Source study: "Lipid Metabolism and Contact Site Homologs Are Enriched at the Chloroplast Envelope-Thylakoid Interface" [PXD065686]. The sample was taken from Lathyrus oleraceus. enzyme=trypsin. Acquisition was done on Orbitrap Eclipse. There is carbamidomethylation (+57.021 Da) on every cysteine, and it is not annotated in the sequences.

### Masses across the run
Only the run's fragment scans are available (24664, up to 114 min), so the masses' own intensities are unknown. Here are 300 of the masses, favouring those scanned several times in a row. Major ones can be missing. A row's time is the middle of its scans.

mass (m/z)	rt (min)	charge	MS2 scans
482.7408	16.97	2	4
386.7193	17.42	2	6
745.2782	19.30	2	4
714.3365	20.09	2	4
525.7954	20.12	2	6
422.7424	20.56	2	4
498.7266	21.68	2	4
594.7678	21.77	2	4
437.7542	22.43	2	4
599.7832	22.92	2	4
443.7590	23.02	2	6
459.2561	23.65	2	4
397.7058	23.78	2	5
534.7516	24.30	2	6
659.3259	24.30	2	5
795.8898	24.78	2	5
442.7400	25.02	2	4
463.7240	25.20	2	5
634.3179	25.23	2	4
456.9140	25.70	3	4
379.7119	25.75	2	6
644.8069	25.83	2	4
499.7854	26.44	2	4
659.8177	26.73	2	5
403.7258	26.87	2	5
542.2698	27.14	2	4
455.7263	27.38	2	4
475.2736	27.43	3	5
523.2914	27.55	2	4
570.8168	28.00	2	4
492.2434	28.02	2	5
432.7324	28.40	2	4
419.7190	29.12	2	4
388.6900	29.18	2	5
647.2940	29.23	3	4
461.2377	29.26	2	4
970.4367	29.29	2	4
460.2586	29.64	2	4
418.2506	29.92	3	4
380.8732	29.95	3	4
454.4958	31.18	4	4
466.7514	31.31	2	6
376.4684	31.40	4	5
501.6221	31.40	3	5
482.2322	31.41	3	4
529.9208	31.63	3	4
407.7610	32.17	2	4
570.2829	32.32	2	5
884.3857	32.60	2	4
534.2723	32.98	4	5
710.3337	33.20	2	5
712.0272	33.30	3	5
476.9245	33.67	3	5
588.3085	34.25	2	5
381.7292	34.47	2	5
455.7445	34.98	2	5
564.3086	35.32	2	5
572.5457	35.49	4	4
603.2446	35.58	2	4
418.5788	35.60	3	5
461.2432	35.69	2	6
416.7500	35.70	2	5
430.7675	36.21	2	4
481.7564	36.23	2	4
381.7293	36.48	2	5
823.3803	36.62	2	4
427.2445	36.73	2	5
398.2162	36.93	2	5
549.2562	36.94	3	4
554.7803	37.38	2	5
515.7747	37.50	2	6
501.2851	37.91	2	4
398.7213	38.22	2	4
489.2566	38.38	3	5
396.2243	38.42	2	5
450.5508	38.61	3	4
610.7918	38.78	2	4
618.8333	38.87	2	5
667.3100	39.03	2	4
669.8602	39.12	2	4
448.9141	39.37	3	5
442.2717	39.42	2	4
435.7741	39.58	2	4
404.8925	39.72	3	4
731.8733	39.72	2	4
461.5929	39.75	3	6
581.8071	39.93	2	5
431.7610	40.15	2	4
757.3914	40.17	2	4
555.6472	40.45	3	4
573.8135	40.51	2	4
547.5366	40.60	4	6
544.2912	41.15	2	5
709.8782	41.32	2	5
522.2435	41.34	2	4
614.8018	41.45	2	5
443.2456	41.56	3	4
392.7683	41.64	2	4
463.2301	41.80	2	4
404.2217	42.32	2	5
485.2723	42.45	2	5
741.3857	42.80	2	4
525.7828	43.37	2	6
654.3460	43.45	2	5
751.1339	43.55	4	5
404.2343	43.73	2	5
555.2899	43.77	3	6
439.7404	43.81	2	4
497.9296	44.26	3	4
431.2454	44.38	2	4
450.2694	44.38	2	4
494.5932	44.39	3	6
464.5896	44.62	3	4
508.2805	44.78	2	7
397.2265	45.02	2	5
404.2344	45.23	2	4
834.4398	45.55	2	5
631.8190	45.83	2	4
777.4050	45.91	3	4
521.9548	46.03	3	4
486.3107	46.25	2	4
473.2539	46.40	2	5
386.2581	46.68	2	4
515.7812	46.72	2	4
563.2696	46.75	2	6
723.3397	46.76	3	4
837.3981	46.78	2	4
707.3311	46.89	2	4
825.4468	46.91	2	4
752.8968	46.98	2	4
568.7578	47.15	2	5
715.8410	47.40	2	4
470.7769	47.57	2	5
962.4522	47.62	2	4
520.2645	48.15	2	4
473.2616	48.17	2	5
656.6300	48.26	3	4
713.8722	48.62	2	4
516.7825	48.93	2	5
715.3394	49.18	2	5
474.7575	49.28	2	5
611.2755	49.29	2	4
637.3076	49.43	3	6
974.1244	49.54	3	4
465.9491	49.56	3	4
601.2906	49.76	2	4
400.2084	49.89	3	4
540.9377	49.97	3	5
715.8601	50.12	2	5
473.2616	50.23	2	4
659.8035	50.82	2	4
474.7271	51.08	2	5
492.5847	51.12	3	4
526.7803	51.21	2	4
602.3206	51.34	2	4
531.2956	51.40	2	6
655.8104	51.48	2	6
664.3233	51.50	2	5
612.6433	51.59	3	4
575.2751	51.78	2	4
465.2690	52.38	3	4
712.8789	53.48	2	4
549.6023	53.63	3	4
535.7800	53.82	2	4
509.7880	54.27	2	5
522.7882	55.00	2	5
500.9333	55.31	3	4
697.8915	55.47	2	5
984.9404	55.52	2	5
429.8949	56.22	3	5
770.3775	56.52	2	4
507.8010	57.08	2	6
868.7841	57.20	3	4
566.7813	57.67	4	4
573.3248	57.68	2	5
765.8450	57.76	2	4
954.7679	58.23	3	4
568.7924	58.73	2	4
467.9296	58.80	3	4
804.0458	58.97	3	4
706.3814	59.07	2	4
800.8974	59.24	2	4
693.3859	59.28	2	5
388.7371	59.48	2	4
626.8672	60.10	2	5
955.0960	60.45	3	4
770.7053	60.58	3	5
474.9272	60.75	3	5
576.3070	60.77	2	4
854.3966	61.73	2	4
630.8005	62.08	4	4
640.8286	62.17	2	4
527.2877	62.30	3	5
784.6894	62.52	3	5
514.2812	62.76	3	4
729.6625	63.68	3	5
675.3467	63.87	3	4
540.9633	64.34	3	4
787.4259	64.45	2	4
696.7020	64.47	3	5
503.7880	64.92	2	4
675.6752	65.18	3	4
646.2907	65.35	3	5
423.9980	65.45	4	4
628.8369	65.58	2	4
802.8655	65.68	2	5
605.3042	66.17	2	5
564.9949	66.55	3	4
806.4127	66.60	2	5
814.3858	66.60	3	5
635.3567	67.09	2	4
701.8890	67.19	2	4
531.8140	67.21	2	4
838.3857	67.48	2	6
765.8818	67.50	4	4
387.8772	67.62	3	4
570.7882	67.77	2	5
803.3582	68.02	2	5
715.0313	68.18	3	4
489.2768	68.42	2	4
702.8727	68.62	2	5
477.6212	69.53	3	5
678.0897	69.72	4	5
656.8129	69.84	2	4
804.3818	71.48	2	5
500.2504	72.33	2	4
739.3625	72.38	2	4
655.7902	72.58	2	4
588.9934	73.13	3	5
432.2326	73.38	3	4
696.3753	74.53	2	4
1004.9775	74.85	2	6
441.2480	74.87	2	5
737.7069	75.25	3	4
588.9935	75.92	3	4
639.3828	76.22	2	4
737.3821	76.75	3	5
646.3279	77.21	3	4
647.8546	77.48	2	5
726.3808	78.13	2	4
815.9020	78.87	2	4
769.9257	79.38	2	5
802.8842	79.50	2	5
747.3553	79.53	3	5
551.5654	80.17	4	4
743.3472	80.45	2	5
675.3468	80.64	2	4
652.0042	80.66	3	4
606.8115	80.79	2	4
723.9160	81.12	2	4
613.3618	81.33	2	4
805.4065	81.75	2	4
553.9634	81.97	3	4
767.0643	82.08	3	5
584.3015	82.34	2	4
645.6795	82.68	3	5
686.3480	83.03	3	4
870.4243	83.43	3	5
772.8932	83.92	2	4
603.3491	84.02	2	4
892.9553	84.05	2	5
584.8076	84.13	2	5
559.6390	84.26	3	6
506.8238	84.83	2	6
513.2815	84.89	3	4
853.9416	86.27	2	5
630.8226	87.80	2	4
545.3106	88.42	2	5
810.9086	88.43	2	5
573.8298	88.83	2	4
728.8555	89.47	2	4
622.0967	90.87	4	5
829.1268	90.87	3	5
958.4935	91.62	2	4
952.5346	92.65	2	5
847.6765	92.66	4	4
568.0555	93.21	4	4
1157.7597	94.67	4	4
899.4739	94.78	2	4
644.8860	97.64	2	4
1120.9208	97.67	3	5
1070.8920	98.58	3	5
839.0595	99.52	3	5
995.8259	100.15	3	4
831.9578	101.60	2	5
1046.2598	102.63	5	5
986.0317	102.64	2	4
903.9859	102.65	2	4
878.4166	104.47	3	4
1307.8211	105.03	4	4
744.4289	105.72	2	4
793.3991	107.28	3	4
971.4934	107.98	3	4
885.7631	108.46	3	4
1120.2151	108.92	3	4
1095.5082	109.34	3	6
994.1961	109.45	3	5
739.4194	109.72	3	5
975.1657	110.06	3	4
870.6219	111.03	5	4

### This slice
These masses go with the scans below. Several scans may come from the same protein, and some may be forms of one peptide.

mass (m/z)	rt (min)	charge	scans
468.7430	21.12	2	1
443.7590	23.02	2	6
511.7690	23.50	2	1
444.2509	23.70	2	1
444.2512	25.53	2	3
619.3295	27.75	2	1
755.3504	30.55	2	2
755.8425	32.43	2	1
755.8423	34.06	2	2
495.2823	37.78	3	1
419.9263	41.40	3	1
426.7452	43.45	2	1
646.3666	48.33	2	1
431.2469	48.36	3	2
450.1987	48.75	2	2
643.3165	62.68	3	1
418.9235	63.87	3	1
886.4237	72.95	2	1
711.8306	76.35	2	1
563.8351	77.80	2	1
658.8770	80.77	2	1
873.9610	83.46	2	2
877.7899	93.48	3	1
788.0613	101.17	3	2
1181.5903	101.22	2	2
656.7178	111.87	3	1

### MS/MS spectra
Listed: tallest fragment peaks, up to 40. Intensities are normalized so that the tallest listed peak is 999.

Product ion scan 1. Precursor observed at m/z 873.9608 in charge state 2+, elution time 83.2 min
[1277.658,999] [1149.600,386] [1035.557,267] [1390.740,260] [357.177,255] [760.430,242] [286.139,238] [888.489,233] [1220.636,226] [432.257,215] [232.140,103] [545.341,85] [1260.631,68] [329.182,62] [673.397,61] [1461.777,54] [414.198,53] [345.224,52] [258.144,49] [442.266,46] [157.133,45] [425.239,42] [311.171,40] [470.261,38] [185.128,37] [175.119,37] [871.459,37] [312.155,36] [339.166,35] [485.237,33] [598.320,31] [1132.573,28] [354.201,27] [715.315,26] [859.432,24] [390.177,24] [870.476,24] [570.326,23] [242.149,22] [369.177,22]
Peaks accounted for:
| m/z | ion |
|---|---|
| 175.119 | y(1) |
| 232.140 | y(2) |
| 345.224 | y(3) |
| 432.257 | y(4) |
| 545.341 | y(5) |
| 673.397 | y(6) |
| 760.430 | y(7) |
| 888.489 | y(8) |
| 1035.557 | y(9) |
| 1149.600 | y(10) |
| 1220.636 | y(11) |
| 1277.658 | y(12) |
| 1390.740 | y(13) |
| 1461.777 | y(14) |
| 286.139 | b(3) |
| 357.177 | b(4) |
| 470.261 | b(5) |
| 598.320 | b(7) |
| 859.432 | b(9) |
| 870.476 | y(8)-H2O |
| 871.459 | y(8)-NH3 |
| 1132.573 | y(10)-NH3 |
| 1260.631 | y(12)-NH3 |
| 339.166 | b(4)-H2O |
| 258.144 | a(3) |
| 329.182 | a(4) |
| 442.266 | a(5) |
| 570.326 | a(7) |
| 157.133 | internal LA-CO |
| 185.128 | internal LA |
| 242.149 | internal QI |
| 390.177 | internal NFQ |
Top hit: GDLALGANFQSQISLGR
Conf.: near certain
From: AIG1-type G domain-containing protein (KIW84_071688, A0A9D4VKW4)

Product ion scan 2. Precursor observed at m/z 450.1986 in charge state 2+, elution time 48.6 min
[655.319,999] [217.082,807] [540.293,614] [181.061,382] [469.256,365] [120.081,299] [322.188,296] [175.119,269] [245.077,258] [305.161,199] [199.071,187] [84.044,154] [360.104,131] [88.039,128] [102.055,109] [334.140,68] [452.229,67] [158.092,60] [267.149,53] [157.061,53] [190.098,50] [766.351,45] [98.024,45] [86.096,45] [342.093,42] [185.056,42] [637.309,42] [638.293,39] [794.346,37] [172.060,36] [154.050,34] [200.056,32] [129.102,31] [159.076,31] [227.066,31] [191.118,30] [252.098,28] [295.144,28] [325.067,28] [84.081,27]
Peaks accounted for:
| m/z | ion |
|---|---|
| 175.119 | y(1) |
| 322.188 | y(2) |
| 469.256 | y(3) |
| 540.293 | y(4) |
| 655.319 | y(5) |
| 245.077 | b(2) |
| 360.104 | b(3) |
| 158.092 | y(1)-NH3 |
| 305.161 | y(2)-NH3 |
| 452.229 | y(3)-NH3 |
| 637.309 | y(5)-H2O |
| 638.293 | y(5)-NH3 |
| 766.351 | y(6)-H2O |
| 227.066 | b(2)-H2O |
| 342.093 | b(3)-H2O |
| 88.039 | a(1) |
| 217.082 | a(2) |
| 267.149 | internal FF-CO |
| 295.144 | internal FF |
| 334.140 | internal DAF |
| 84.044 | imm(E-H2O) |
| 102.055 | imm(E) |
| 120.081 | imm(F) |
Top hit: DEDAFFR
Conf.: near certain
From: L-ascorbate peroxidase (KIW84_073920, A0A9D4ZZP7)

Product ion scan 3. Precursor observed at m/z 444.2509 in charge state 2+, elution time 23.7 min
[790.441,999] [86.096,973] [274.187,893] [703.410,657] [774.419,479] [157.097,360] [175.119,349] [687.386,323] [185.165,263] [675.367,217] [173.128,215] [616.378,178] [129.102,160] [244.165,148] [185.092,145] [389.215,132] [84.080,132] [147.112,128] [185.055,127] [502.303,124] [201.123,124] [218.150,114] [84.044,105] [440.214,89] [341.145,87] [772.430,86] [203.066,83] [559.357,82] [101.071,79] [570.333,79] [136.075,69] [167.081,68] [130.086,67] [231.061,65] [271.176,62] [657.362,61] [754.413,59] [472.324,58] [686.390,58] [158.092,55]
Peaks accounted for:
| m/z | ion |
|---|---|
| 175.119 | y(1) |
| 274.187 | y(2) |
| 389.215 | y(3) |
| 502.303 | y(4) |
| 687.386 | y(6) |
| 774.419 | y(7) |
| 201.123 | b(2) |
| 158.092 | y(1)-NH3 |
| 173.128 | a(2) |
| 84.044 | imm(Q-NH3) |
| 86.096 | imm(L/I) |
| 101.071 | imm(Q) |
Top hit: LSGQIN[+0.9840]VR
Conf.: near certain
From: AIG1-type G domain-containing protein (KIW84_071688, A0A9D4VKW4)

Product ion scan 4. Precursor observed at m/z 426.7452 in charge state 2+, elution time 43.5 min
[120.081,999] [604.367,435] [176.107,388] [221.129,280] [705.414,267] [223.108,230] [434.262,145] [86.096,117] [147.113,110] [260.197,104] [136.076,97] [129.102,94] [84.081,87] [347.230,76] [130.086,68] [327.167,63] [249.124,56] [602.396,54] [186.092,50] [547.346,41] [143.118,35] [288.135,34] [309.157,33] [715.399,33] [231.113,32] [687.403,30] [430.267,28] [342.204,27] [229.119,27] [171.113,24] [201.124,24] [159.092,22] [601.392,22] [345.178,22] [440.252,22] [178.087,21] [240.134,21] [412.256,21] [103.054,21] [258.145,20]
Peaks accounted for:
| m/z | ion |
|---|---|
| 147.113 | y(1) |
| 260.197 | y(2) |
| 347.230 | y(3) |
| 434.262 | y(4) |
| 547.346 | y(5) |
| 604.367 | y(6) |
| 705.414 | y(7) |
| 249.124 | b(2) |
| 129.102 | y(1)-H2O |
| 130.086 | y(1)-NH3 |
| 687.403 | y(7)-H2O |
| 231.113 | b(2)-H2O |
| 288.135 | b(3)-H2O |
| 221.129 | a(2) |
| 143.118 | internal GL-CO |
| 171.113 | internal GL |
| 201.124 | internal LS |
| 240.134 | internal GLS-H2O |
| 258.145 | internal GLS |
| 345.178 | internal GLSS |
| 84.081 | imm(K-NH3) |
| 86.096 | imm(L/I) |
| 120.081 | imm(F) |
Top hit: FTGLSSLK
Conf.: near certain
From: Preprotein translocase subunit SECY, chloroplastic (SECY, Q9XQU4)

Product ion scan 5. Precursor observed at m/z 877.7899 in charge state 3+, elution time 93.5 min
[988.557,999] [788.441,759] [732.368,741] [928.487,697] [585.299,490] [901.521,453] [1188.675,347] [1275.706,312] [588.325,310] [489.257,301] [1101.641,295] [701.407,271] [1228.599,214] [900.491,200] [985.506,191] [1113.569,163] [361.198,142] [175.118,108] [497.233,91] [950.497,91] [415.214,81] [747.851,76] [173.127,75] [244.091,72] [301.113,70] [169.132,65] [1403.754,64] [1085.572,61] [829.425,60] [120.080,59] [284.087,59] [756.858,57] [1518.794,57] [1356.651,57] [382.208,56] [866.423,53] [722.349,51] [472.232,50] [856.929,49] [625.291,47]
Peaks accounted for:
| m/z | ion |
|---|---|
| 175.118 | y(1) |
| 361.198 | y(2) |
| 489.257 | y(3) |
| 588.325 | y(4) |
| 701.407 | y(5) |
| 788.441 | y(6) |
| 901.521 | y(7) |
| 988.557 | y(8) |
| 1101.641 | y(9) |
| 1188.675 | y(10) |
| 1275.706 | y(11) |
| 1403.754 | y(12) |
| 1518.794 | y(13) |
| 950.497 | y(17)++ |
| 585.299 | b(5) |
| 732.368 | b(6) |
| 829.425 | b(7) |
| 415.214 | b(7)++ |
| 928.487 | b(8) |
| 985.506 | b(9) |
| 1113.569 | b(10) |
| 1228.599 | b(11) |
| 1356.651 | b(12) |
| 722.349 | b(13)++ |
| 472.232 | y(3)-NH3 |
| 382.208 | b(3)-NH3 |
| 756.858 | b(14)-H2O++ |
| 900.491 | a(8) |
| 1085.572 | a(10) |
| 244.091 | internal QD |
| 301.113 | internal GQD |
| 497.233 | internal PVGQD |
| 625.291 | internal PVGQDQ |
| 120.080 | imm(F) |
Top hit: LREADFPVGQDQSSLSLSLVQWR
Conf.: near certain
From: AIG1-type G domain-containing protein (KIW84_071688, A0A9D4VKW4)

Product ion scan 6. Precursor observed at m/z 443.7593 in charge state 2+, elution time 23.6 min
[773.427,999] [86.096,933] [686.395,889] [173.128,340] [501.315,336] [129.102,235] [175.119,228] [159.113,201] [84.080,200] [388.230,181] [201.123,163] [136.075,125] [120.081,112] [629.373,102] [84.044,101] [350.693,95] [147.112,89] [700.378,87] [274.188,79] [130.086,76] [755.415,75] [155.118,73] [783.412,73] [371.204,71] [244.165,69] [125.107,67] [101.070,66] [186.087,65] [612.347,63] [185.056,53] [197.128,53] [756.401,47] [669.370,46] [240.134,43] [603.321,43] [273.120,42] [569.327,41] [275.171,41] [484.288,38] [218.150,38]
Against scan 3, this peptide measures about 0.98 Da lighter. Shared peaks include scan 3's b(2), y(1) and y(2). Moved by the same mass: scan 3's y(3) to 388.230, y(4) to 501.315, y(6) to 686.395, y(7) to 773.427.
Peaks accounted for:
| m/z | ion |
|---|---|
| 175.119 | y(1) |
| 274.188 | y(2) |
| 388.230 | y(3) |
| 501.315 | y(4) |
| 629.373 | y(5) |
| 686.395 | y(6) |
| 773.427 | y(7) |
| 201.123 | b(2) |
| 371.204 | y(3)-NH3 |
| 484.288 | y(4)-NH3 |
| 612.347 | y(5)-NH3 |
| 669.370 | y(6)-NH3 |
| 755.415 | y(7)-H2O |
| 756.401 | y(7)-NH3 |
| 240.134 | b(3)-H2O |
| 173.128 | a(2) |
| 186.087 | internal GQ |
| 273.120 | internal SGQ |
| 84.044 | imm(Q-NH3) |
| 86.096 | imm(L/I) |
| 101.070 | imm(Q) |
Top hit: LSGQINVR
Conf.: near certain
From: AIG1-type G domain-containing protein (KIW84_071688, A0A9D4VKW4)

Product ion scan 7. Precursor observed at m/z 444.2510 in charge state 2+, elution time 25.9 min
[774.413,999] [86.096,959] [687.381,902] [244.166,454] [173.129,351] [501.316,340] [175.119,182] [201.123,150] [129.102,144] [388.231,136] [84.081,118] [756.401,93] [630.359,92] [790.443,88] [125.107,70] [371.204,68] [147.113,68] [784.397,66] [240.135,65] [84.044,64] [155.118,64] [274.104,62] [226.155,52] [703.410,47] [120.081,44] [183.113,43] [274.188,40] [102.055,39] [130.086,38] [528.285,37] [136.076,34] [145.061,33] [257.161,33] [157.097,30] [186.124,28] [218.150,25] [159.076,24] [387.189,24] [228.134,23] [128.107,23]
The same precursor as scan 3, but 2 min later. A modification may sit on another residue here, which would move the fragments between the two sites. Shared peaks include that scan's b(2), y(1), y(2), y(6) and y(7).
Peaks accounted for:
| m/z | ion |
|---|---|
| 175.119 | y(1) |
| 274.188 | y(2) |
| 388.231 | y(3) |
| 501.316 | y(4) |
| 630.359 | y(5) |
| 687.381 | y(6) |
| 774.413 | y(7) |
| 201.123 | b(2) |
| 387.189 | b(4) |
| 257.161 | y(2)-NH3 |
| 371.204 | y(3)-NH3 |
| 756.401 | y(7)-H2O |
| 183.113 | b(2)-H2O |
| 240.135 | b(3)-H2O |
| 173.129 | a(2) |
| 145.061 | internal SG |
| 228.134 | internal IN |
| 274.104 | internal SGQ[+0.9840] |
| 86.096 | imm(L/I) |
Top hit: LSGQ[+0.9840]INVR
Conf.: near certain
From: AIG1-type G domain-containing protein (KIW84_071688, A0A9D4VKW4)

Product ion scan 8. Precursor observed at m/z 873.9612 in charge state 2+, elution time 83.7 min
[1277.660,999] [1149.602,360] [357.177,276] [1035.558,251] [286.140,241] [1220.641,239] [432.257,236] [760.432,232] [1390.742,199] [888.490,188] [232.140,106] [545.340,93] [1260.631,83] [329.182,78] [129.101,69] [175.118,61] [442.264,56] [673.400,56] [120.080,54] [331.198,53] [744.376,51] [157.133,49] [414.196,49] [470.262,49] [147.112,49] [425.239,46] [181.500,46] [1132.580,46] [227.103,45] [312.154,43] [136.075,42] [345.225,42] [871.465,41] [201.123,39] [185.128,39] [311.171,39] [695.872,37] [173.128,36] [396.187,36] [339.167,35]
Same precursor as scan 1. Shared peaks include scan 1's y(6), y(7), y(8), y(9), y(10), y(11), y(12) and y(13).
Peaks accounted for:
| m/z | ion |
|---|---|
| 175.118 | y(1) |
| 232.140 | y(2) |
| 345.225 | y(3) |
| 432.257 | y(4) |
| 545.340 | y(5) |
| 673.400 | y(6) |
| 760.432 | y(7) |
| 888.490 | y(8) |
| 1035.558 | y(9) |
| 1149.602 | y(10) |
| 1220.641 | y(11) |
| 1277.660 | y(12) |
| 1390.742 | y(13) |
| 695.872 | y(13)++ |
| 286.140 | b(3) |
| 357.177 | b(4) |
| 470.262 | b(5) |
| 871.465 | y(8)-NH3 |
| 1132.580 | y(10)-NH3 |
| 1260.631 | y(12)-NH3 |
| 339.167 | b(4)-H2O |
| 329.182 | a(4) |
| 442.264 | a(5) |
| 157.133 | internal LA-CO |
| 173.128 | internal IS-CO |
| 185.128 | internal LA |
| 201.123 | internal IS |
| 120.080 | imm(F) |
Top hit: GDLALGANFQSQISLGR
Conf.: near certain
From: AIG1-type G domain-containing protein (KIW84_071688, A0A9D4VKW4)

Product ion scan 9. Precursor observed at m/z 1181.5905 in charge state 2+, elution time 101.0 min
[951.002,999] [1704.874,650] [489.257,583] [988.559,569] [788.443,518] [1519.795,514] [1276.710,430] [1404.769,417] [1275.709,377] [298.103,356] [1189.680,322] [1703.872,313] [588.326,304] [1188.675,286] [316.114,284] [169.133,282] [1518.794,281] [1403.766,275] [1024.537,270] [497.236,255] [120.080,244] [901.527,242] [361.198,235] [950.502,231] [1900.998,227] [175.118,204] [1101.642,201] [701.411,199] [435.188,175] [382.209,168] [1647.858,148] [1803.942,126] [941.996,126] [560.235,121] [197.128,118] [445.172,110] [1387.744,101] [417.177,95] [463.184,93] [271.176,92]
Compared with scan 5, this peptide measures about 269.18 Da lighter. The peaks in common include scan 5's y(7), y(8), y(9), y(10), y(11), y(12), y(13) and y(17)++. Moved by the same mass: that scan's b(5) to 316.114 (b(3) here), b(6) to 463.184 (b(4) here), b(7) to 560.235 (b(5) here).
Peaks accounted for:
| m/z | ion |
|---|---|
| 175.118 | y(1) |
| 361.198 | y(2) |
| 489.257 | y(3) |
| 588.326 | y(4) |
| 701.411 | y(5) |
| 788.443 | y(6) |
| 901.527 | y(7) |
| 988.559 | y(8) |
| 1101.642 | y(9) |
| 1188.675 | y(10) |
| 1275.709 | y(11) |
| 1403.766 | y(12) |
| 1518.794 | y(13) |
| 1703.872 | y(15) |
| 950.502 | y(17)++ |
| 316.114 | b(3) |
| 463.184 | b(4) |
| 560.235 | b(5) |
| 941.996 | y(17)-NH3++ |
| 298.103 | b(3)-H2O |
| 445.172 | b(4)-H2O |
| 435.188 | a(4) |
| 169.133 | internal PV-CO |
| 197.128 | internal PV |
| 382.209 | internal PVGQ |
| 497.236 | internal PVGQD |
| 120.080 | imm(F) |
| 1189.680 | y(10) isotope |
| 1276.710 | y(11) isotope |
| 1404.769 | y(12) isotope |
| 1519.795 | y(13) isotope |
Top hit: EADFPVGQDQSSLSLSLVQWR
Conf.: near certain
From: AIG1-type G domain-containing protein (KIW84_071688, A0A9D4VKW4)

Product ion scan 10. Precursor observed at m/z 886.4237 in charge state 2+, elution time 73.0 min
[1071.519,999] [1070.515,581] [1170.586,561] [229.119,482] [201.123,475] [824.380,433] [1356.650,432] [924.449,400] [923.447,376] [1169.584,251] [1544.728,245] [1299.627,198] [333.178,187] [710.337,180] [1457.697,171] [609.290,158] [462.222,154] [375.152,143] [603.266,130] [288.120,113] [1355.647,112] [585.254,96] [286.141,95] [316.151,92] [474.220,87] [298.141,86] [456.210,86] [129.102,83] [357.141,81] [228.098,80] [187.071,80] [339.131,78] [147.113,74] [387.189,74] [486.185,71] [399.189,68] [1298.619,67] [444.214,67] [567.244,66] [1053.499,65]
Peaks accounted for:
| m/z | ion |
|---|---|
| 147.113 | y(1) |
| 333.178 | y(3) |
| 462.222 | y(4) |
| 609.290 | y(5) |
| 710.337 | y(6) |
| 824.380 | y(7) |
| 923.447 | y(8) |
| 1070.515 | y(9) |
| 1169.584 | y(10) |
| 1298.619 | y(11) |
| 1355.647 | y(12) |
| 229.119 | b(2) |
| 316.151 | b(3) |
| 474.220 | b(5) |
| 603.266 | b(6) |
| 129.102 | y(1)-H2O |
| 444.214 | y(4)-H2O |
| 1053.499 | y(9)-NH3 |
| 298.141 | b(3)-H2O |
| 399.189 | b(4)-H2O |
| 456.210 | b(5)-H2O |
| 585.254 | b(6)-H2O |
| 201.123 | a(2) |
| 187.071 | internal GE |
| 286.141 | internal GEV |
| 288.120 | internal TGE |
| 375.152 | internal ESTG |
| 387.189 | internal TGEV |
| 924.449 | y(8) isotope |
Top hit: VESTGEVFVNTFEGEK
Conf.: near certain
From: peptidylprolyl isomerase (KIW84_070097, A0A9D4ZTX9)

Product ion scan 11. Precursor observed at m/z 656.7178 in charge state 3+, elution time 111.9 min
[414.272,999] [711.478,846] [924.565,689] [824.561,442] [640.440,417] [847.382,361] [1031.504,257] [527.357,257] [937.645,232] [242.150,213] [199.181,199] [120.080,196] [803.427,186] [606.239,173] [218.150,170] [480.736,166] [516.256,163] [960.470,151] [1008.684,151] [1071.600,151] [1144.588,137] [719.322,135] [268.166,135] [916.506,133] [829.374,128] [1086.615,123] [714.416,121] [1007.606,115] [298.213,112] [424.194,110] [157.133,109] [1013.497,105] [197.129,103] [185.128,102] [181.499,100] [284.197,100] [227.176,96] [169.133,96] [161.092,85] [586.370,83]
Peaks accounted for:
| m/z | ion |
|---|---|
| 218.150 | y(2) |
| 414.272 | y(4) |
| 527.357 | y(5) |
| 640.440 | y(6) |
| 711.478 | y(7) |
| 824.561 | y(8) |
| 937.645 | y(9) |
| 1008.684 | y(10) |
| 606.239 | b(6) |
| 719.322 | b(7) |
| 847.382 | b(8) |
| 960.470 | b(9) |
| 1031.504 | b(10) |
| 1144.588 | b(11) |
| 829.374 | b(8)-H2O |
| 1013.497 | b(10)-H2O |
| 161.092 | a(2) |
| 157.133 | internal IA-CO |
| 169.133 | internal PV-CO |
| 185.128 | internal IA |
| 197.129 | internal PV |
| 199.181 | internal LI-CO |
| 227.176 | internal LI |
| 242.150 | internal QL |
| 268.166 | internal PVA |
| 298.213 | internal IAL |
Top hit: TSSSDQLQIALIAILPVAK
Conf.: near certain
From: AIG1-type G domain-containing protein (KIW84_071688, A0A9D4VKW4)

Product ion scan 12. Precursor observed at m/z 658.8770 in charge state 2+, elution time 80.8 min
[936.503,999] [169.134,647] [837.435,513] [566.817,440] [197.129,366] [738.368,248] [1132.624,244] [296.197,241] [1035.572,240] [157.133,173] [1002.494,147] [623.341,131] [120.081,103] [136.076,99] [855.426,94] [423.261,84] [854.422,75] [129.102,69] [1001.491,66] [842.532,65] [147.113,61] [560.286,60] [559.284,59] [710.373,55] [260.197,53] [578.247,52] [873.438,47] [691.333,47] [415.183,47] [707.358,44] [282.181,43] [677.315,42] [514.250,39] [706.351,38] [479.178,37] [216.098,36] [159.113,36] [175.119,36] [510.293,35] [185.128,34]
Peaks accounted for:
| m/z | ion |
|---|---|
| 147.113 | y(1) |
| 260.197 | y(2) |
| 423.261 | y(3) |
| 623.341 | y(5) |
| 738.368 | y(6) |
| 837.435 | y(7) |
| 936.503 | y(8) |
| 1035.572 | y(9) |
| 1132.624 | y(10) |
| 566.817 | y(10)++ |
| 185.128 | b(2) |
| 282.181 | b(3) |
| 129.102 | y(1)-H2O |
| 157.133 | a(2) |
| 169.134 | internal PV-CO |
| 197.129 | internal PV |
| 296.197 | internal PVV |
| 415.183 | internal VDAE |
| 479.178 | internal DAEY |
| 510.293 | internal PVVVD |
| 136.076 | imm(Y) |
Top hit: ALPVVVDAEYLK
Conf.: near certain
From: L-ascorbate peroxidase (KIW84_073920, A0A9D4ZZP7)

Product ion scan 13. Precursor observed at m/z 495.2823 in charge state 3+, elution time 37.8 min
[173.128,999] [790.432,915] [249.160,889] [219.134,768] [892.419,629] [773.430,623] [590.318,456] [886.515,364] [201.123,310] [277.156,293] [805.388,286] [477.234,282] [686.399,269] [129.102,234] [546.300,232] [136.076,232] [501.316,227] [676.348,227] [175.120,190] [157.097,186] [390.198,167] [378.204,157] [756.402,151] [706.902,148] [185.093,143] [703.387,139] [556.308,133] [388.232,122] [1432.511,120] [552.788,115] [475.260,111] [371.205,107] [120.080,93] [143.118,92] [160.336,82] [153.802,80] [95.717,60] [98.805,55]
Compared with scan 6, this peptide measures about 597.32 Da heavier. Recurring here: scan 6's y(1), y(3), y(4), y(6) and y(7).
Peaks accounted for:
| m/z | ion |
|---|---|
| 175.120 | y(1) |
| 388.232 | y(3) |
| 501.316 | y(4) |
| 686.399 | y(6) |
| 773.430 | y(7) |
| 886.515 | y(8) |
| 706.902 | y(13)++ |
| 371.205 | y(3)-NH3 |
| 756.402 | y(7)-NH3 |
Top hit: AGLNNKLSGQINVR
Conf.: near certain
From: AIG1-type G domain-containing protein (KIW84_071688, A0A9D4VKW4)
Probable co-eluting peptide: SLSIISGGEK [z=2] - b(2) 201.123, y(4) 390.198, y(5) 477.234, y(6) 590.318, y(8) 790.432

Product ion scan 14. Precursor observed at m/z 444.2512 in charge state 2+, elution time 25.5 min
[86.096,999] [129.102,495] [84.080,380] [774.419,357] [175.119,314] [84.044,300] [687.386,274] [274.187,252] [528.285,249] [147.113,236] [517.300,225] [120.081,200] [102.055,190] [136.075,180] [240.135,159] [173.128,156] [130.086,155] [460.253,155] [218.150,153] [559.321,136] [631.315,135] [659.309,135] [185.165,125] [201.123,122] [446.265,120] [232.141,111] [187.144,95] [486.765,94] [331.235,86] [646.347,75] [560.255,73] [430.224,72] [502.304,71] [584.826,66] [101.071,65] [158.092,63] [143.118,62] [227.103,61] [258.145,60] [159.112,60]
Same precursor as scan 7 and at about the same time. A modification may sit on another residue here, which would move the fragments between the two sites. The peaks in common include that scan's b(2), y(1), y(2), y(6) and y(7).
Peaks accounted for:
| m/z | ion |
|---|---|
| 175.119 | y(1) |
| 274.187 | y(2) |
| 502.304 | y(4) |
| 687.386 | y(6) |
| 774.419 | y(7) |
| 201.123 | b(2) |
| 258.145 | b(3) |
| 158.092 | y(1)-NH3 |
| 240.135 | b(3)-H2O |
| 173.128 | a(2) |
| 84.044 | imm(Q-NH3) |
| 86.096 | imm(L/I) |
| 101.071 | imm(Q) |
Top hit: LSGQIN[+0.9840]VR
Conf.: very likely
From: AIG1-type G domain-containing protein (KIW84_071688, A0A9D4VKW4)

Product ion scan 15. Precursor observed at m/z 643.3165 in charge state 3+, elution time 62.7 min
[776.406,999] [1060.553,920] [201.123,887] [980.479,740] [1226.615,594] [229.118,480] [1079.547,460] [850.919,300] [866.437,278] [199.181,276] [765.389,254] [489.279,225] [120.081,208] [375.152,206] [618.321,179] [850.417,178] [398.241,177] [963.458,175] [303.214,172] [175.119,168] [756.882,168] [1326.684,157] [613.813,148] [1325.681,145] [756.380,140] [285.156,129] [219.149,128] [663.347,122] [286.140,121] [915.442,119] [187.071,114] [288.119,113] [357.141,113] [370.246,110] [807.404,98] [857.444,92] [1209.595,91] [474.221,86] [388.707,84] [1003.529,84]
Relative to scan 10, the neutral mass is about 156.09 Da heavier. The peaks in common include that scan's b(2) and b(5). Moved by the same mass: that scan's y(1) to 303.214 (y(2) here), y(3) to 489.279 (y(4) here), y(4) to 618.321 (y(5) here), y(5) to 765.389 (y(6) here), y(6) to 866.437 (y(7) here).
Peaks accounted for:
| m/z | ion |
|---|---|
| 175.119 | y(1) |
| 303.214 | y(2) |
| 489.279 | y(4) |
| 618.321 | y(5) |
| 765.389 | y(6) |
| 866.437 | y(7) |
| 980.479 | y(8) |
| 1079.547 | y(9) |
| 1226.615 | y(10) |
| 613.813 | y(10)++ |
| 1325.681 | y(11) |
| 663.347 | y(11)++ |
| 756.380 | y(13)++ |
| 850.417 | y(15)++ |
| 229.118 | b(2) |
| 474.221 | b(5) |
| 963.458 | y(8)-NH3 |
| 1209.595 | y(10)-NH3 |
| 201.123 | a(2) |
| 187.071 | internal GE |
| 286.140 | internal GEV |
| 288.119 | internal TGE |
| 375.152 | internal ESTG |
| 120.081 | imm(F) |
| 756.882 | y(13)++ isotope |
| 850.919 | y(15)++ isotope |
| 1326.684 | y(11) isotope |
Top hit: VESTGEVFVNTFEGEKR
Conf.: near certain
From: peptidylprolyl isomerase (KIW84_070097, A0A9D4ZTX9)
Probable co-eluting peptide: IIGGGLPVGAYGGR [z=2] - b(5) 398.241, y(8) 776.406, y(11) 1003.529, y(12) 1060.553

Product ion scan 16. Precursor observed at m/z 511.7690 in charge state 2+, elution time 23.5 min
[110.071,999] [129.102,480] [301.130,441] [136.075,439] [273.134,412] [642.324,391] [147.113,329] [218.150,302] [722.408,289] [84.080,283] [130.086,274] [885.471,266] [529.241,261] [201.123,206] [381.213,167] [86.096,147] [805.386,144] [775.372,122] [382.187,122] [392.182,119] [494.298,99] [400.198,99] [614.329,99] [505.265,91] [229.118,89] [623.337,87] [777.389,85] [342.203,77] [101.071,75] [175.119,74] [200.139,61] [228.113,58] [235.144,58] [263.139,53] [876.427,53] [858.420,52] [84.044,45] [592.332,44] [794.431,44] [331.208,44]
Peaks accounted for:
| m/z | ion |
|---|---|
| 147.113 | y(1) |
| 218.150 | y(2) |
| 381.213 | y(3) |
| 494.298 | y(4) |
| 623.337 | y(5) |
| 722.408 | y(6) |
| 885.471 | y(7) |
| 301.130 | b(2) |
| 400.198 | b(3) |
| 529.241 | b(4) |
| 642.324 | b(5) |
| 805.386 | b(6) |
| 876.427 | b(7) |
| 129.102 | y(1)-H2O |
| 130.086 | y(1)-NH3 |
| 200.139 | y(2)-H2O |
| 201.123 | y(2)-NH3 |
| 382.187 | b(3)-H2O |
| 858.420 | b(7)-H2O |
| 273.134 | a(2) |
| 614.329 | a(5) |
| 777.389 | a(6) |
| 229.118 | internal VE |
| 235.144 | internal YV-CO |
| 263.139 | internal YV |
| 342.203 | internal VEL |
| 392.182 | internal YVE |
| 505.265 | internal YVEL |
| 84.044 | imm(E-H2O) |
| 84.080 | imm(K-NH3) |
| 86.096 | imm(L/I) |
| 110.071 | imm(H) |
| 136.075 | imm(Y) |
Top hit: HYVELYAK
Conf.: near certain
From: L-ascorbate peroxidase (KIW84_073920, A0A9D4ZZP7)

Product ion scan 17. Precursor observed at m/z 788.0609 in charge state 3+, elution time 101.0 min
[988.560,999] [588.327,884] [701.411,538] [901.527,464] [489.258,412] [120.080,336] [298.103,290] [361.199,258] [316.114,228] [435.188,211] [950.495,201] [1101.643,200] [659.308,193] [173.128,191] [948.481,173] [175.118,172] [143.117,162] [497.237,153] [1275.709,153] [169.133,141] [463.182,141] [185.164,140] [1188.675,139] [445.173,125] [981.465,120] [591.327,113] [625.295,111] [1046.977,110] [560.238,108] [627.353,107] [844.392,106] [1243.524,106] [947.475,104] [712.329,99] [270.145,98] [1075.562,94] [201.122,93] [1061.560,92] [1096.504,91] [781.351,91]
Same neutral mass as scan 9, in a different charge state and at about the same time. Recurring here: that scan's y(4), y(5), y(7), y(8), y(9), y(10), y(11) and y(17)++.
Peaks accounted for:
| m/z | ion |
|---|---|
| 175.118 | y(1) |
| 361.199 | y(2) |
| 489.258 | y(3) |
| 588.327 | y(4) |
| 701.411 | y(5) |
| 901.527 | y(7) |
| 988.560 | y(8) |
| 1101.643 | y(9) |
| 1188.675 | y(10) |
| 1275.709 | y(11) |
| 950.495 | y(17)++ |
| 316.114 | b(3) |
| 463.182 | b(4) |
| 560.238 | b(5) |
| 659.308 | b(6) |
| 844.392 | b(8) |
| 298.103 | b(3)-H2O |
| 445.173 | b(4)-H2O |
| 1243.524 | b(12)-H2O |
| 435.188 | a(4) |
| 173.128 | internal SL-CO |
| 201.122 | internal SL |
| 497.237 | internal PVGQD |
| 625.295 | internal PVGQDQ |
| 120.080 | imm(F) |
Top hit: EADFPVGQDQSSLSLSLVQWR
Conf.: near certain
From: AIG1-type G domain-containing protein (KIW84_071688, A0A9D4VKW4)

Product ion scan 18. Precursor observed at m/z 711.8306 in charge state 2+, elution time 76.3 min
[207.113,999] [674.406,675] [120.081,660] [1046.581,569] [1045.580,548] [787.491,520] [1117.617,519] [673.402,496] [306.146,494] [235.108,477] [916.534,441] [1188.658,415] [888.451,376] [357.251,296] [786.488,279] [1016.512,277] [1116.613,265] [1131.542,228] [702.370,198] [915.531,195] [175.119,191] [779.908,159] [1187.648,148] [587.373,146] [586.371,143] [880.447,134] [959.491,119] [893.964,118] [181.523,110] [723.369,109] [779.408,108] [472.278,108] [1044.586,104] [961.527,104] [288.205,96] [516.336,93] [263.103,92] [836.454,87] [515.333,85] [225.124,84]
Peaks accounted for:
| m/z | ion |
|---|---|
| 357.251 | y(3) |
| 472.278 | y(4) |
| 702.370 | y(6) |
| 888.451 | y(7) |
| 959.491 | y(8) |
| 1016.512 | y(9) |
| 1131.542 | y(10) |
| 120.081 | imm(F) |
Top hit: SGFDGAWTEDPLK
Conf.: near certain
From: L-ascorbate peroxidase (KIW84_073920, A0A9D4ZZP7)
Probable co-eluting peptide: SFAAEEISAQVLR [z=2] - y(1) 175.119, b(2) 235.108, y(2) 288.205, b(3) 306.146, y(4) 515.333, y(5) 586.371, y(6) 673.402, y(7) 786.488, y(8) 915.531

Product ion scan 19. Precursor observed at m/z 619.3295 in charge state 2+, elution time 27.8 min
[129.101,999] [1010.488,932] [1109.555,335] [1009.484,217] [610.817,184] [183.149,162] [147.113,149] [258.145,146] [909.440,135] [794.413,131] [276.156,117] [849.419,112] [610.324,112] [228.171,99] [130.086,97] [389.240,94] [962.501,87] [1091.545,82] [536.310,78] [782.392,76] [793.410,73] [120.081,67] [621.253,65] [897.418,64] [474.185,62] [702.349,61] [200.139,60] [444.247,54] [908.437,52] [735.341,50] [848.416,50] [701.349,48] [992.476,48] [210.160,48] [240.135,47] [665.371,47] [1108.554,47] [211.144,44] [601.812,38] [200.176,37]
Peaks accounted for: none made
Top hit: unknown
Some peaks fit a peptide that may have been co-isolated: KVTDEQFLEK [z=2] - y(1) 147.113, b(2) 228.171, y(2) 276.156, y(3) 389.240, b(4) 444.247, y(4) 536.310, b(6) 701.349, y(6) 793.410, b(7) 848.416, y(7) 908.437, y(8) 1009.484, y(9) 1108.554

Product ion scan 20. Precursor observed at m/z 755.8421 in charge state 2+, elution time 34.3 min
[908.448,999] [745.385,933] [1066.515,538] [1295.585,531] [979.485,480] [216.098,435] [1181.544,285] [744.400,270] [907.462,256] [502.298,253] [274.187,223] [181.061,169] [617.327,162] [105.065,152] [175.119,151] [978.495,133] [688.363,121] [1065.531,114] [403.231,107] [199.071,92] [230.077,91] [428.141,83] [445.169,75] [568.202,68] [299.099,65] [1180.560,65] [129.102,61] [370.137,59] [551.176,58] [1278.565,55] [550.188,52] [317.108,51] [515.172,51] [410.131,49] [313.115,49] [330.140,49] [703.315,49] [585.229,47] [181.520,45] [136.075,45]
Peaks accounted for:
| m/z | ion |
|---|---|
| 175.119 | y(1) |
| 274.187 | y(2) |
| 403.231 | y(3) |
| 502.298 | y(4) |
| 617.327 | y(5) |
| 688.363 | y(6) |
| 745.385 | y(7) |
| 908.448 | y(8) |
| 979.485 | y(9) |
| 1066.515 | y(10) |
| 1181.544 | y(11) |
| 1295.585 | y(12) |
| 216.098 | b(2) |
| 330.140 | b(3) |
| 445.169 | b(4) |
| 1278.565 | y(12)-NH3 |
| 703.315 | y(13)-H2O++ |
| 199.071 | b(2)-NH3 |
| 313.115 | b(3)-NH3 |
| 428.141 | b(4)-NH3 |
| 515.172 | b(5)-NH3 |
| 585.229 | b(6)-H2O |
| 230.077 | internal ND |
| 299.099 | internal NDS-H2O |
| 317.108 | internal NDS |
| 136.075 | imm(Y) |
Top hit: SQNDSAYGAN[+0.9840]VEVR
Conf.: near certain
From: AIG1-type G domain-containing protein (KIW84_071688, A0A9D4VKW4)

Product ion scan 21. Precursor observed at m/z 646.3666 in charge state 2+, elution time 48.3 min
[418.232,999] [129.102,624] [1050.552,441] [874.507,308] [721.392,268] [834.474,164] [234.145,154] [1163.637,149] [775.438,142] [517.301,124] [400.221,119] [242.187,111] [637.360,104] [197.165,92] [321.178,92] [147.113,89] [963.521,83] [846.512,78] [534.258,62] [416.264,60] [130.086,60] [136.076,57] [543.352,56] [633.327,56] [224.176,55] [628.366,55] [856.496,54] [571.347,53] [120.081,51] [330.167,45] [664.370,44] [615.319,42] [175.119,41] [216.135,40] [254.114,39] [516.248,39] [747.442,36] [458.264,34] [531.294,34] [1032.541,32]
Peaks accounted for:
| m/z | ion |
|---|---|
| 147.113 | y(1) |
| 234.145 | y(2) |
| 321.178 | y(3) |
| 418.232 | y(4) |
| 517.301 | y(5) |
| 664.370 | y(6) |
| 721.392 | y(7) |
| 834.474 | y(8) |
| 963.521 | y(9) |
| 1050.552 | y(10) |
| 1163.637 | y(11) |
| 242.187 | b(2) |
| 458.264 | b(4) |
| 571.347 | b(5) |
| 628.366 | b(6) |
| 775.438 | b(7) |
| 874.507 | b(8) |
| 129.102 | y(1)-H2O |
| 130.086 | y(1)-NH3 |
| 216.135 | y(2)-H2O |
| 400.221 | y(4)-H2O |
| 1032.541 | y(10)-H2O |
| 224.176 | b(2)-H2O |
| 856.496 | b(8)-H2O |
| 543.352 | a(5) |
| 747.442 | a(7) |
| 846.512 | a(8) |
| 637.360 | precursor-H2O++ |
| 330.167 | internal LSE |
| 120.081 | imm(F) |
Top hit: KLSELGFVPSSK
Conf.: near certain
From: L-ascorbate peroxidase (KIW84_073920, A0A9D4ZZP7)

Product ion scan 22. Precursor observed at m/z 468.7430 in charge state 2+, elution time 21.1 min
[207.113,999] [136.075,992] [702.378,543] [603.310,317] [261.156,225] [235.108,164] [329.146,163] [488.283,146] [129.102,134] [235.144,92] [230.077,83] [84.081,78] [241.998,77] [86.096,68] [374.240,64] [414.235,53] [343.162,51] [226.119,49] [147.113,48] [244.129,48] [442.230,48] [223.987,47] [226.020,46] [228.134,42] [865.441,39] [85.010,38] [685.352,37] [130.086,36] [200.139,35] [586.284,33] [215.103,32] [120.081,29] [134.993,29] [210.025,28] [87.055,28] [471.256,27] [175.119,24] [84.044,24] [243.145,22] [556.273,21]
Peaks accounted for:
| m/z | ion |
|---|---|
| 147.113 | y(1) |
| 261.156 | y(2) |
| 374.240 | y(3) |
| 488.283 | y(4) |
| 603.310 | y(5) |
| 702.378 | y(6) |
| 865.441 | y(7) |
| 235.108 | b(2) |
| 129.102 | y(1)-H2O |
| 130.086 | y(1)-NH3 |
| 243.145 | y(2)-H2O |
| 244.129 | y(2)-NH3 |
| 471.256 | y(4)-NH3 |
| 586.284 | y(5)-NH3 |
| 685.352 | y(6)-NH3 |
| 207.113 | a(2) |
| 200.139 | internal NL-CO |
| 215.103 | internal VD |
| 228.134 | internal NL |
| 230.077 | internal DN |
| 329.146 | internal VDN |
| 343.162 | internal DNL |
| 442.230 | internal VDNL |
| 84.081 | imm(K-NH3) |
| 86.096 | imm(L/I) |
| 87.055 | imm(N) |
| 136.075 | imm(Y) |
Top hit: AYVDNLNK
Conf.: near certain
From: superoxide dismutase (KIW84_061360, A0A9D5A6Q2)

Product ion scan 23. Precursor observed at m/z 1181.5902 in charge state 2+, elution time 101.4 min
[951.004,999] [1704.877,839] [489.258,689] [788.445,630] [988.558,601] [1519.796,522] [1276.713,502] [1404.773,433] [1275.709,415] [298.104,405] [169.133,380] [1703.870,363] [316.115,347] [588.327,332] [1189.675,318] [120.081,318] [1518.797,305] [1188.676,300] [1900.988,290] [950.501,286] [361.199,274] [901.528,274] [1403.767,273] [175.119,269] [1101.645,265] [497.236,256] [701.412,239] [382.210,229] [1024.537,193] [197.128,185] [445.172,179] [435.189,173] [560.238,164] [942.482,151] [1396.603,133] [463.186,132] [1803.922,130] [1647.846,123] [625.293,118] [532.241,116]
Same precursor as scan 9 and at about the same time. The peaks in common include scan 9's y(8), y(9), y(10), y(11), y(12), y(13), y(15) and y(17)++.
Peaks accounted for:
| m/z | ion |
|---|---|
| 175.119 | y(1) |
| 361.199 | y(2) |
| 489.258 | y(3) |
| 588.327 | y(4) |
| 701.412 | y(5) |
| 788.445 | y(6) |
| 901.528 | y(7) |
| 988.558 | y(8) |
| 1101.645 | y(9) |
| 1188.676 | y(10) |
| 1275.709 | y(11) |
| 1403.767 | y(12) |
| 1518.797 | y(13) |
| 1703.870 | y(15) |
| 950.501 | y(17)++ |
| 316.115 | b(3) |
| 463.186 | b(4) |
| 560.238 | b(5) |
| 298.104 | b(3)-H2O |
| 445.172 | b(4)-H2O |
| 435.189 | a(4) |
| 532.241 | a(5) |
| 169.133 | internal PV-CO |
| 197.128 | internal PV |
| 382.210 | internal PVGQ |
| 497.236 | internal PVGQD |
| 625.293 | internal PVGQDQ |
| 120.081 | imm(F) |
| 1189.675 | y(10) isotope |
| 1276.713 | y(11) isotope |
| 1404.773 | y(12) isotope |
| 1519.796 | y(13) isotope |
Top hit: EADFPVGQDQSSLSLSLVQWR
Conf.: near certain
From: AIG1-type G domain-containing protein (KIW84_071688, A0A9D4VKW4)

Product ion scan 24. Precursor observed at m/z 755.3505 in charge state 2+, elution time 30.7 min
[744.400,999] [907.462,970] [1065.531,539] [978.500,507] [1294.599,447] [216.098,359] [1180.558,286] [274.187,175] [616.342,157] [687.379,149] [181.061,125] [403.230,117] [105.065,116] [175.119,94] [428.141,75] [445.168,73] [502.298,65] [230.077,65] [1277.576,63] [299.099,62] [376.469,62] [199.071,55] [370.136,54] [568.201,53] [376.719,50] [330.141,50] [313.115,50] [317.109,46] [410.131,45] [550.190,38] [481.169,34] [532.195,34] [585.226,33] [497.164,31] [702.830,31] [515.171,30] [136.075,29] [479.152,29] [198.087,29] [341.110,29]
Compared with scan 20, the neutral mass is about 0.98 Da lighter. The peaks in common include scan 20's b(2), b(3), b(4), y(1), y(2), y(3) and y(4). Moved by the same mass: that scan's y(5) to 616.342, y(6) to 687.379, y(7) to 744.400, y(8) to 907.462, y(9) to 978.500.
Peaks accounted for:
| m/z | ion |
|---|---|
| 175.119 | y(1) |
| 274.187 | y(2) |
| 403.230 | y(3) |
| 502.298 | y(4) |
| 616.342 | y(5) |
| 687.379 | y(6) |
| 744.400 | y(7) |
| 907.462 | y(8) |
| 978.500 | y(9) |
| 1065.531 | y(10) |
| 1180.558 | y(11) |
| 1294.599 | y(12) |
| 216.098 | b(2) |
| 330.141 | b(3) |
| 445.168 | b(4) |
| 532.195 | b(5) |
| 1277.576 | y(12)-NH3 |
| 702.830 | y(13)-H2O++ |
| 198.087 | b(2)-H2O |
| 199.071 | b(2)-NH3 |
| 313.115 | b(3)-NH3 |
| 428.141 | b(4)-NH3 |
| 515.171 | b(5)-NH3 |
| 585.226 | b(6)-H2O |
| 230.077 | internal ND |
| 299.099 | internal NDS-H2O |
| 317.109 | internal NDS |
| 136.075 | imm(Y) |
Top hit: SQNDSAYGANVEVR
Conf.: near certain
From: AIG1-type G domain-containing protein (KIW84_071688, A0A9D4VKW4)

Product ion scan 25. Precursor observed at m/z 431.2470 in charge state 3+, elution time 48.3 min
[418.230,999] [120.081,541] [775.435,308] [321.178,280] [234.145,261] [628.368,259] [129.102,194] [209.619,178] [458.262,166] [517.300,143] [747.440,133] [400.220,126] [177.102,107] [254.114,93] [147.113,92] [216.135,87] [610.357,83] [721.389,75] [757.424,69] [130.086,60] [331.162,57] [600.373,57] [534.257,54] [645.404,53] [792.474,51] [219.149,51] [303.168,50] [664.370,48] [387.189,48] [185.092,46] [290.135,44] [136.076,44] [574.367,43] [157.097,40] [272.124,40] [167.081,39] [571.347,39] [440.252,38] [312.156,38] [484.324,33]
The same neutral mass as scan 21, in a different charge state and at about the same time. The peaks in common include that scan's b(7), y(1), y(2), y(3), y(4), y(5), y(6) and y(7).
Peaks accounted for:
| m/z | ion |
|---|---|
| 147.113 | y(1) |
| 234.145 | y(2) |
| 321.178 | y(3) |
| 418.230 | y(4) |
| 209.619 | y(4)++ |
| 517.300 | y(5) |
| 664.370 | y(6) |
| 721.389 | y(7) |
| 458.262 | b(4) |
| 571.347 | b(5) |
| 628.368 | b(6) |
| 775.435 | b(7) |
| 129.102 | y(1)-H2O |
| 130.086 | y(1)-NH3 |
| 216.135 | y(2)-H2O |
| 303.168 | y(3)-H2O |
| 400.220 | y(4)-H2O |
| 440.252 | b(4)-H2O |
| 610.357 | b(6)-H2O |
| 757.424 | b(7)-H2O |
| 600.373 | a(6) |
| 747.440 | a(7) |
| 157.097 | internal PS-CO |
| 167.081 | internal PS-H2O |
| 185.092 | internal PS |
| 254.114 | internal PSS-H2O |
| 272.124 | internal PSS |
| 387.189 | internal SELG |
| 120.081 | imm(F) |
Top hit: KLSELGFVPSSK
Conf.: near certain
From: L-ascorbate peroxidase (KIW84_073920, A0A9D4ZZP7)

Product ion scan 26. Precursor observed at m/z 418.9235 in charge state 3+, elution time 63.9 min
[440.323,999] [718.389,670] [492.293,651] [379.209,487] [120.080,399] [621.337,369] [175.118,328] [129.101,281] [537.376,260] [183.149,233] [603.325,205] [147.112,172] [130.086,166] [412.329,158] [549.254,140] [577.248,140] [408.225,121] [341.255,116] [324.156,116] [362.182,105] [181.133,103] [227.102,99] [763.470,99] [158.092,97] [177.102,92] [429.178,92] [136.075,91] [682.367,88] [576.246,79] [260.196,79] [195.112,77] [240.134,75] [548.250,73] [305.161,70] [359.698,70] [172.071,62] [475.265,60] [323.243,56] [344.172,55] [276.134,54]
Peaks accounted for:
| m/z | ion |
|---|---|
| 175.118 | y(1) |
| 379.209 | y(3) |
| 492.293 | y(4) |
| 621.337 | y(5) |
| 718.389 | y(6) |
| 359.698 | y(6)++ |
| 408.225 | y(7)++ |
| 341.255 | b(3) |
| 440.323 | b(4) |
| 537.376 | b(5) |
| 763.470 | b(7) |
| 158.092 | y(1)-NH3 |
| 305.161 | y(2)-NH3 |
| 362.182 | y(3)-NH3 |
| 475.265 | y(4)-NH3 |
| 603.325 | y(5)-H2O |
| 323.243 | b(3)-H2O |
| 412.329 | a(4) |
| 195.112 | internal PP |
| 227.102 | internal PE |
| 324.156 | internal PPE |
| 120.080 | imm(F) |
Top hit: KVIVPPELGFR
Conf.: near certain
From: peptidylprolyl isomerase (KIW84_070097, A0A9D4ZTX9)

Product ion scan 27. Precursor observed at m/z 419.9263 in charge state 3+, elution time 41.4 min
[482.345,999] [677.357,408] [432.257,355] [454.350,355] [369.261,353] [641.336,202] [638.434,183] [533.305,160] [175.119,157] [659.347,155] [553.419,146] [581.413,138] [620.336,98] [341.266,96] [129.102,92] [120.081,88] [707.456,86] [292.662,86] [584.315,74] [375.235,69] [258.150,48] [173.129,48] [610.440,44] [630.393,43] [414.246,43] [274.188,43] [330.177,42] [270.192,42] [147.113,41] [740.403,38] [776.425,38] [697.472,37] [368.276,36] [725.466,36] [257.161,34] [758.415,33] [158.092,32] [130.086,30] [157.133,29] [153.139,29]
Peaks accounted for:
| m/z | ion |
|---|---|
| 175.119 | y(1) |
| 274.188 | y(2) |
| 375.235 | y(3) |
| 432.257 | y(4) |
| 533.305 | y(5) |
| 620.336 | y(6) |
| 677.357 | y(7) |
| 776.425 | y(8) |
| 270.192 | b(2) |
| 369.261 | b(3) |
| 482.345 | b(4) |
| 581.413 | b(5) |
| 638.434 | b(6) |
| 725.466 | b(7) |
| 158.092 | y(1)-NH3 |
| 257.161 | y(2)-NH3 |
| 258.150 | y(5)-H2O++ |
| 659.347 | y(7)-H2O |
| 330.177 | y(7)-H2O++ |
| 758.415 | y(8)-H2O |
| 707.456 | b(7)-H2O |
| 341.266 | a(3) |
| 454.350 | a(4) |
| 553.419 | a(5) |
| 610.440 | a(6) |
| 697.472 | a(7) |
| 414.246 | precursor-NH3+++ |
Top hit: RLVLVGSTGTVR
Conf.: near certain
From: AIG1-type G domain-containing protein (KIW84_071688, A0A9D4VKW4)

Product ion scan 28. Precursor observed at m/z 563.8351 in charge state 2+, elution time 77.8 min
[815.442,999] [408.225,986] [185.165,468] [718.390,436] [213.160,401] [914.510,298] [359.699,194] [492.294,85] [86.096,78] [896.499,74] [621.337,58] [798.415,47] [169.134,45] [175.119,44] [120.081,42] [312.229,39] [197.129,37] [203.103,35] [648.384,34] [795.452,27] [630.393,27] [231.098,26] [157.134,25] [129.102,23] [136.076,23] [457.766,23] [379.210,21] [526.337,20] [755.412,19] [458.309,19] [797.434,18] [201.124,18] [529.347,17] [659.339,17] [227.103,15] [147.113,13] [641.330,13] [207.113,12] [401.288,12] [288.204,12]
Relative to scan 26, the neutral mass is about 128.09 Da lighter. The peaks in common include that scan's y(1), y(3), y(4), y(5), y(6), y(6)++ and y(7)++. Moved by the same mass: scan 26's b(3) to 213.160 (b(2) here), b(4) to 312.229 (b(3) here).
Peaks accounted for:
| m/z | ion |
|---|---|
| 175.119 | y(1) |
| 379.210 | y(3) |
| 492.294 | y(4) |
| 621.337 | y(5) |
| 718.390 | y(6) |
| 359.699 | y(6)++ |
| 815.442 | y(7) |
| 408.225 | y(7)++ |
| 914.510 | y(8) |
| 213.160 | b(2) |
| 312.229 | b(3) |
| 797.434 | y(7)-H2O |
| 798.415 | y(7)-NH3 |
| 896.499 | y(8)-H2O |
| 185.165 | a(2) |
| 169.134 | internal VP-CO |
| 197.129 | internal VP |
| 227.103 | internal PE |
| 641.330 | internal PPELGF |
| 86.096 | imm(L/I) |
| 120.081 | imm(F) |
Top hit: VIVPPELGFR
Conf.: near certain
From: peptidylprolyl isomerase (KIW84_070097, A0A9D4ZTX9)

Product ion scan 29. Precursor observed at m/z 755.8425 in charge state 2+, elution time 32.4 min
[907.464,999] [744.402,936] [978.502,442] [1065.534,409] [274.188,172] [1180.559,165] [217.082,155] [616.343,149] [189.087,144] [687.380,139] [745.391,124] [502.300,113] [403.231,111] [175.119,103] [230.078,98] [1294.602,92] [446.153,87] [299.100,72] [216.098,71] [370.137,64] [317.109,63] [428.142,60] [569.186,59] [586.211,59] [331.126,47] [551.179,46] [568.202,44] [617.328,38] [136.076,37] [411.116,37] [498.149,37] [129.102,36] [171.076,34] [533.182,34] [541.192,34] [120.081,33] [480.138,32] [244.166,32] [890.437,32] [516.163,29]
Same precursor as scan 20, but 2 min earlier. A modification may sit on another residue here, which would move the fragments between the two sites. The peaks in common include that scan's y(1), y(2), y(3) and y(4).
Peaks accounted for:
| m/z | ion |
|---|---|
| 175.119 | y(1) |
| 274.188 | y(2) |
| 403.231 | y(3) |
| 502.300 | y(4) |
| 616.343 | y(5) |
| 687.380 | y(6) |
| 744.402 | y(7) |
| 907.464 | y(8) |
| 978.502 | y(9) |
| 1065.534 | y(10) |
| 1180.559 | y(11) |
| 1294.602 | y(12) |
| 217.082 | b(2) |
| 331.126 | b(3) |
| 446.153 | b(4) |
| 533.182 | b(5) |
| 890.437 | y(8)-NH3 |
| 428.142 | b(4)-H2O |
| 516.163 | b(5)-NH3 |
| 586.211 | b(6)-H2O |
| 189.087 | a(2) |
| 230.078 | internal ND |
| 299.100 | internal NDS-H2O |
| 317.109 | internal NDS |
| 136.076 | imm(Y) |
Top hit: SQ[+0.9840]NDSAYGANVEVR
Conf.: near certain
From: AIG1-type G domain-containing protein (KIW84_071688, A0A9D4VKW4)

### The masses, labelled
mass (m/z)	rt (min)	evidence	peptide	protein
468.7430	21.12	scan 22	AYVDNLNK	superoxide dismutase (A0A9D5A6Q2)
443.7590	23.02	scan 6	LSGQINVR	AIG1-type G domain-containing protein (A0A9D4VKW4)
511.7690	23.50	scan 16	HYVELYAK	L-ascorbate peroxidase (A0A9D4ZZP7)
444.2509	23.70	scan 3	LSGQIN[+0.9840]VR	AIG1-type G domain-containing protein (A0A9D4VKW4)
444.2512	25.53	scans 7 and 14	LSGQ[+0.9840]INVR	AIG1-type G domain-containing protein (A0A9D4VKW4)
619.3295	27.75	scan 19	not assigned	-
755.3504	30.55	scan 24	SQNDSAYGANVEVR	AIG1-type G domain-containing protein (A0A9D4VKW4)
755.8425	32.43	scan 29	SQ[+0.9840]NDSAYGANVEVR	AIG1-type G domain-containing protein (A0A9D4VKW4)
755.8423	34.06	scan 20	SQNDSAYGAN[+0.9840]VEVR	AIG1-type G domain-containing protein (A0A9D4VKW4)
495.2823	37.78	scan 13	AGLNNKLSGQINVR	AIG1-type G domain-containing protein (A0A9D4VKW4)
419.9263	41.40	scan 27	RLVLVGSTGTVR	AIG1-type G domain-containing protein (A0A9D4VKW4)
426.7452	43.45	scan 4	FTGLSSLK	SECY
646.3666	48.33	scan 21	KLSELGFVPSSK	L-ascorbate peroxidase (A0A9D4ZZP7)
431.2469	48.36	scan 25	KLSELGFVPSSK	L-ascorbate peroxidase (A0A9D4ZZP7)
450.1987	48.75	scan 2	DEDAFFR	L-ascorbate peroxidase (A0A9D4ZZP7)
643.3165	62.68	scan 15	VESTGEVFVNTFEGEKR	peptidylprolyl isomerase (A0A9D4ZTX9)
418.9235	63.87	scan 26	KVIVPPELGFR	peptidylprolyl isomerase (A0A9D4ZTX9)
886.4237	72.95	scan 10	VESTGEVFVNTFEGEK	peptidylprolyl isomerase (A0A9D4ZTX9)
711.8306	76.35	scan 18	SGFDGAWTEDPLK	L-ascorbate peroxidase (A0A9D4ZZP7)
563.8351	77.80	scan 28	VIVPPELGFR	peptidylprolyl isomerase (A0A9D4ZTX9)
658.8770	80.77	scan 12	ALPVVVDAEYLK	L-ascorbate peroxidase (A0A9D4ZZP7)
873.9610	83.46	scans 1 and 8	GDLALGANFQSQISLGR	AIG1-type G domain-containing protein (A0A9D4VKW4)
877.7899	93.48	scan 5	LREADFPVGQDQSSLSLSLVQWR	AIG1-type G domain-containing protein (A0A9D4VKW4)
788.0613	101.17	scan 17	EADFPVGQDQSSLSLSLVQWR	AIG1-type G domain-containing protein (A0A9D4VKW4)
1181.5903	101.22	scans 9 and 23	EADFPVGQDQSSLSLSLVQWR	AIG1-type G domain-containing protein (A0A9D4VKW4)
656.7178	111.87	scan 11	TSSSDQLQIALIAILPVAK	AIG1-type G domain-containing protein (A0A9D4VKW4)

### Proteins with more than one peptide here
- Scans 1, 3, 5, 6, 7, 8, 9, 11, 13, 14, 17, 20, 23, 24, 27 and 29: 8 peptides of AIG1-type G domain-containing protein (KIW84_071688, A0A9D4VKW4). These scans cover residues 1345-1410 and 1418-1450 of its 1467 residues.
- Scans 2, 12, 16, 18, 21 and 25: 5 peptides of L-ascorbate peroxidase (KIW84_073920, A0A9D4ZZP7). These scans cover residues 39-50, 208-220, 254-268 and 276-287 of its 324 residues.
- Scans 10, 15, 26 and 28: 4 peptides of peptidylprolyl isomerase (KIW84_070097, A0A9D4ZTX9). These scans cover residues 165-181 and 214-224 of its 256 residues.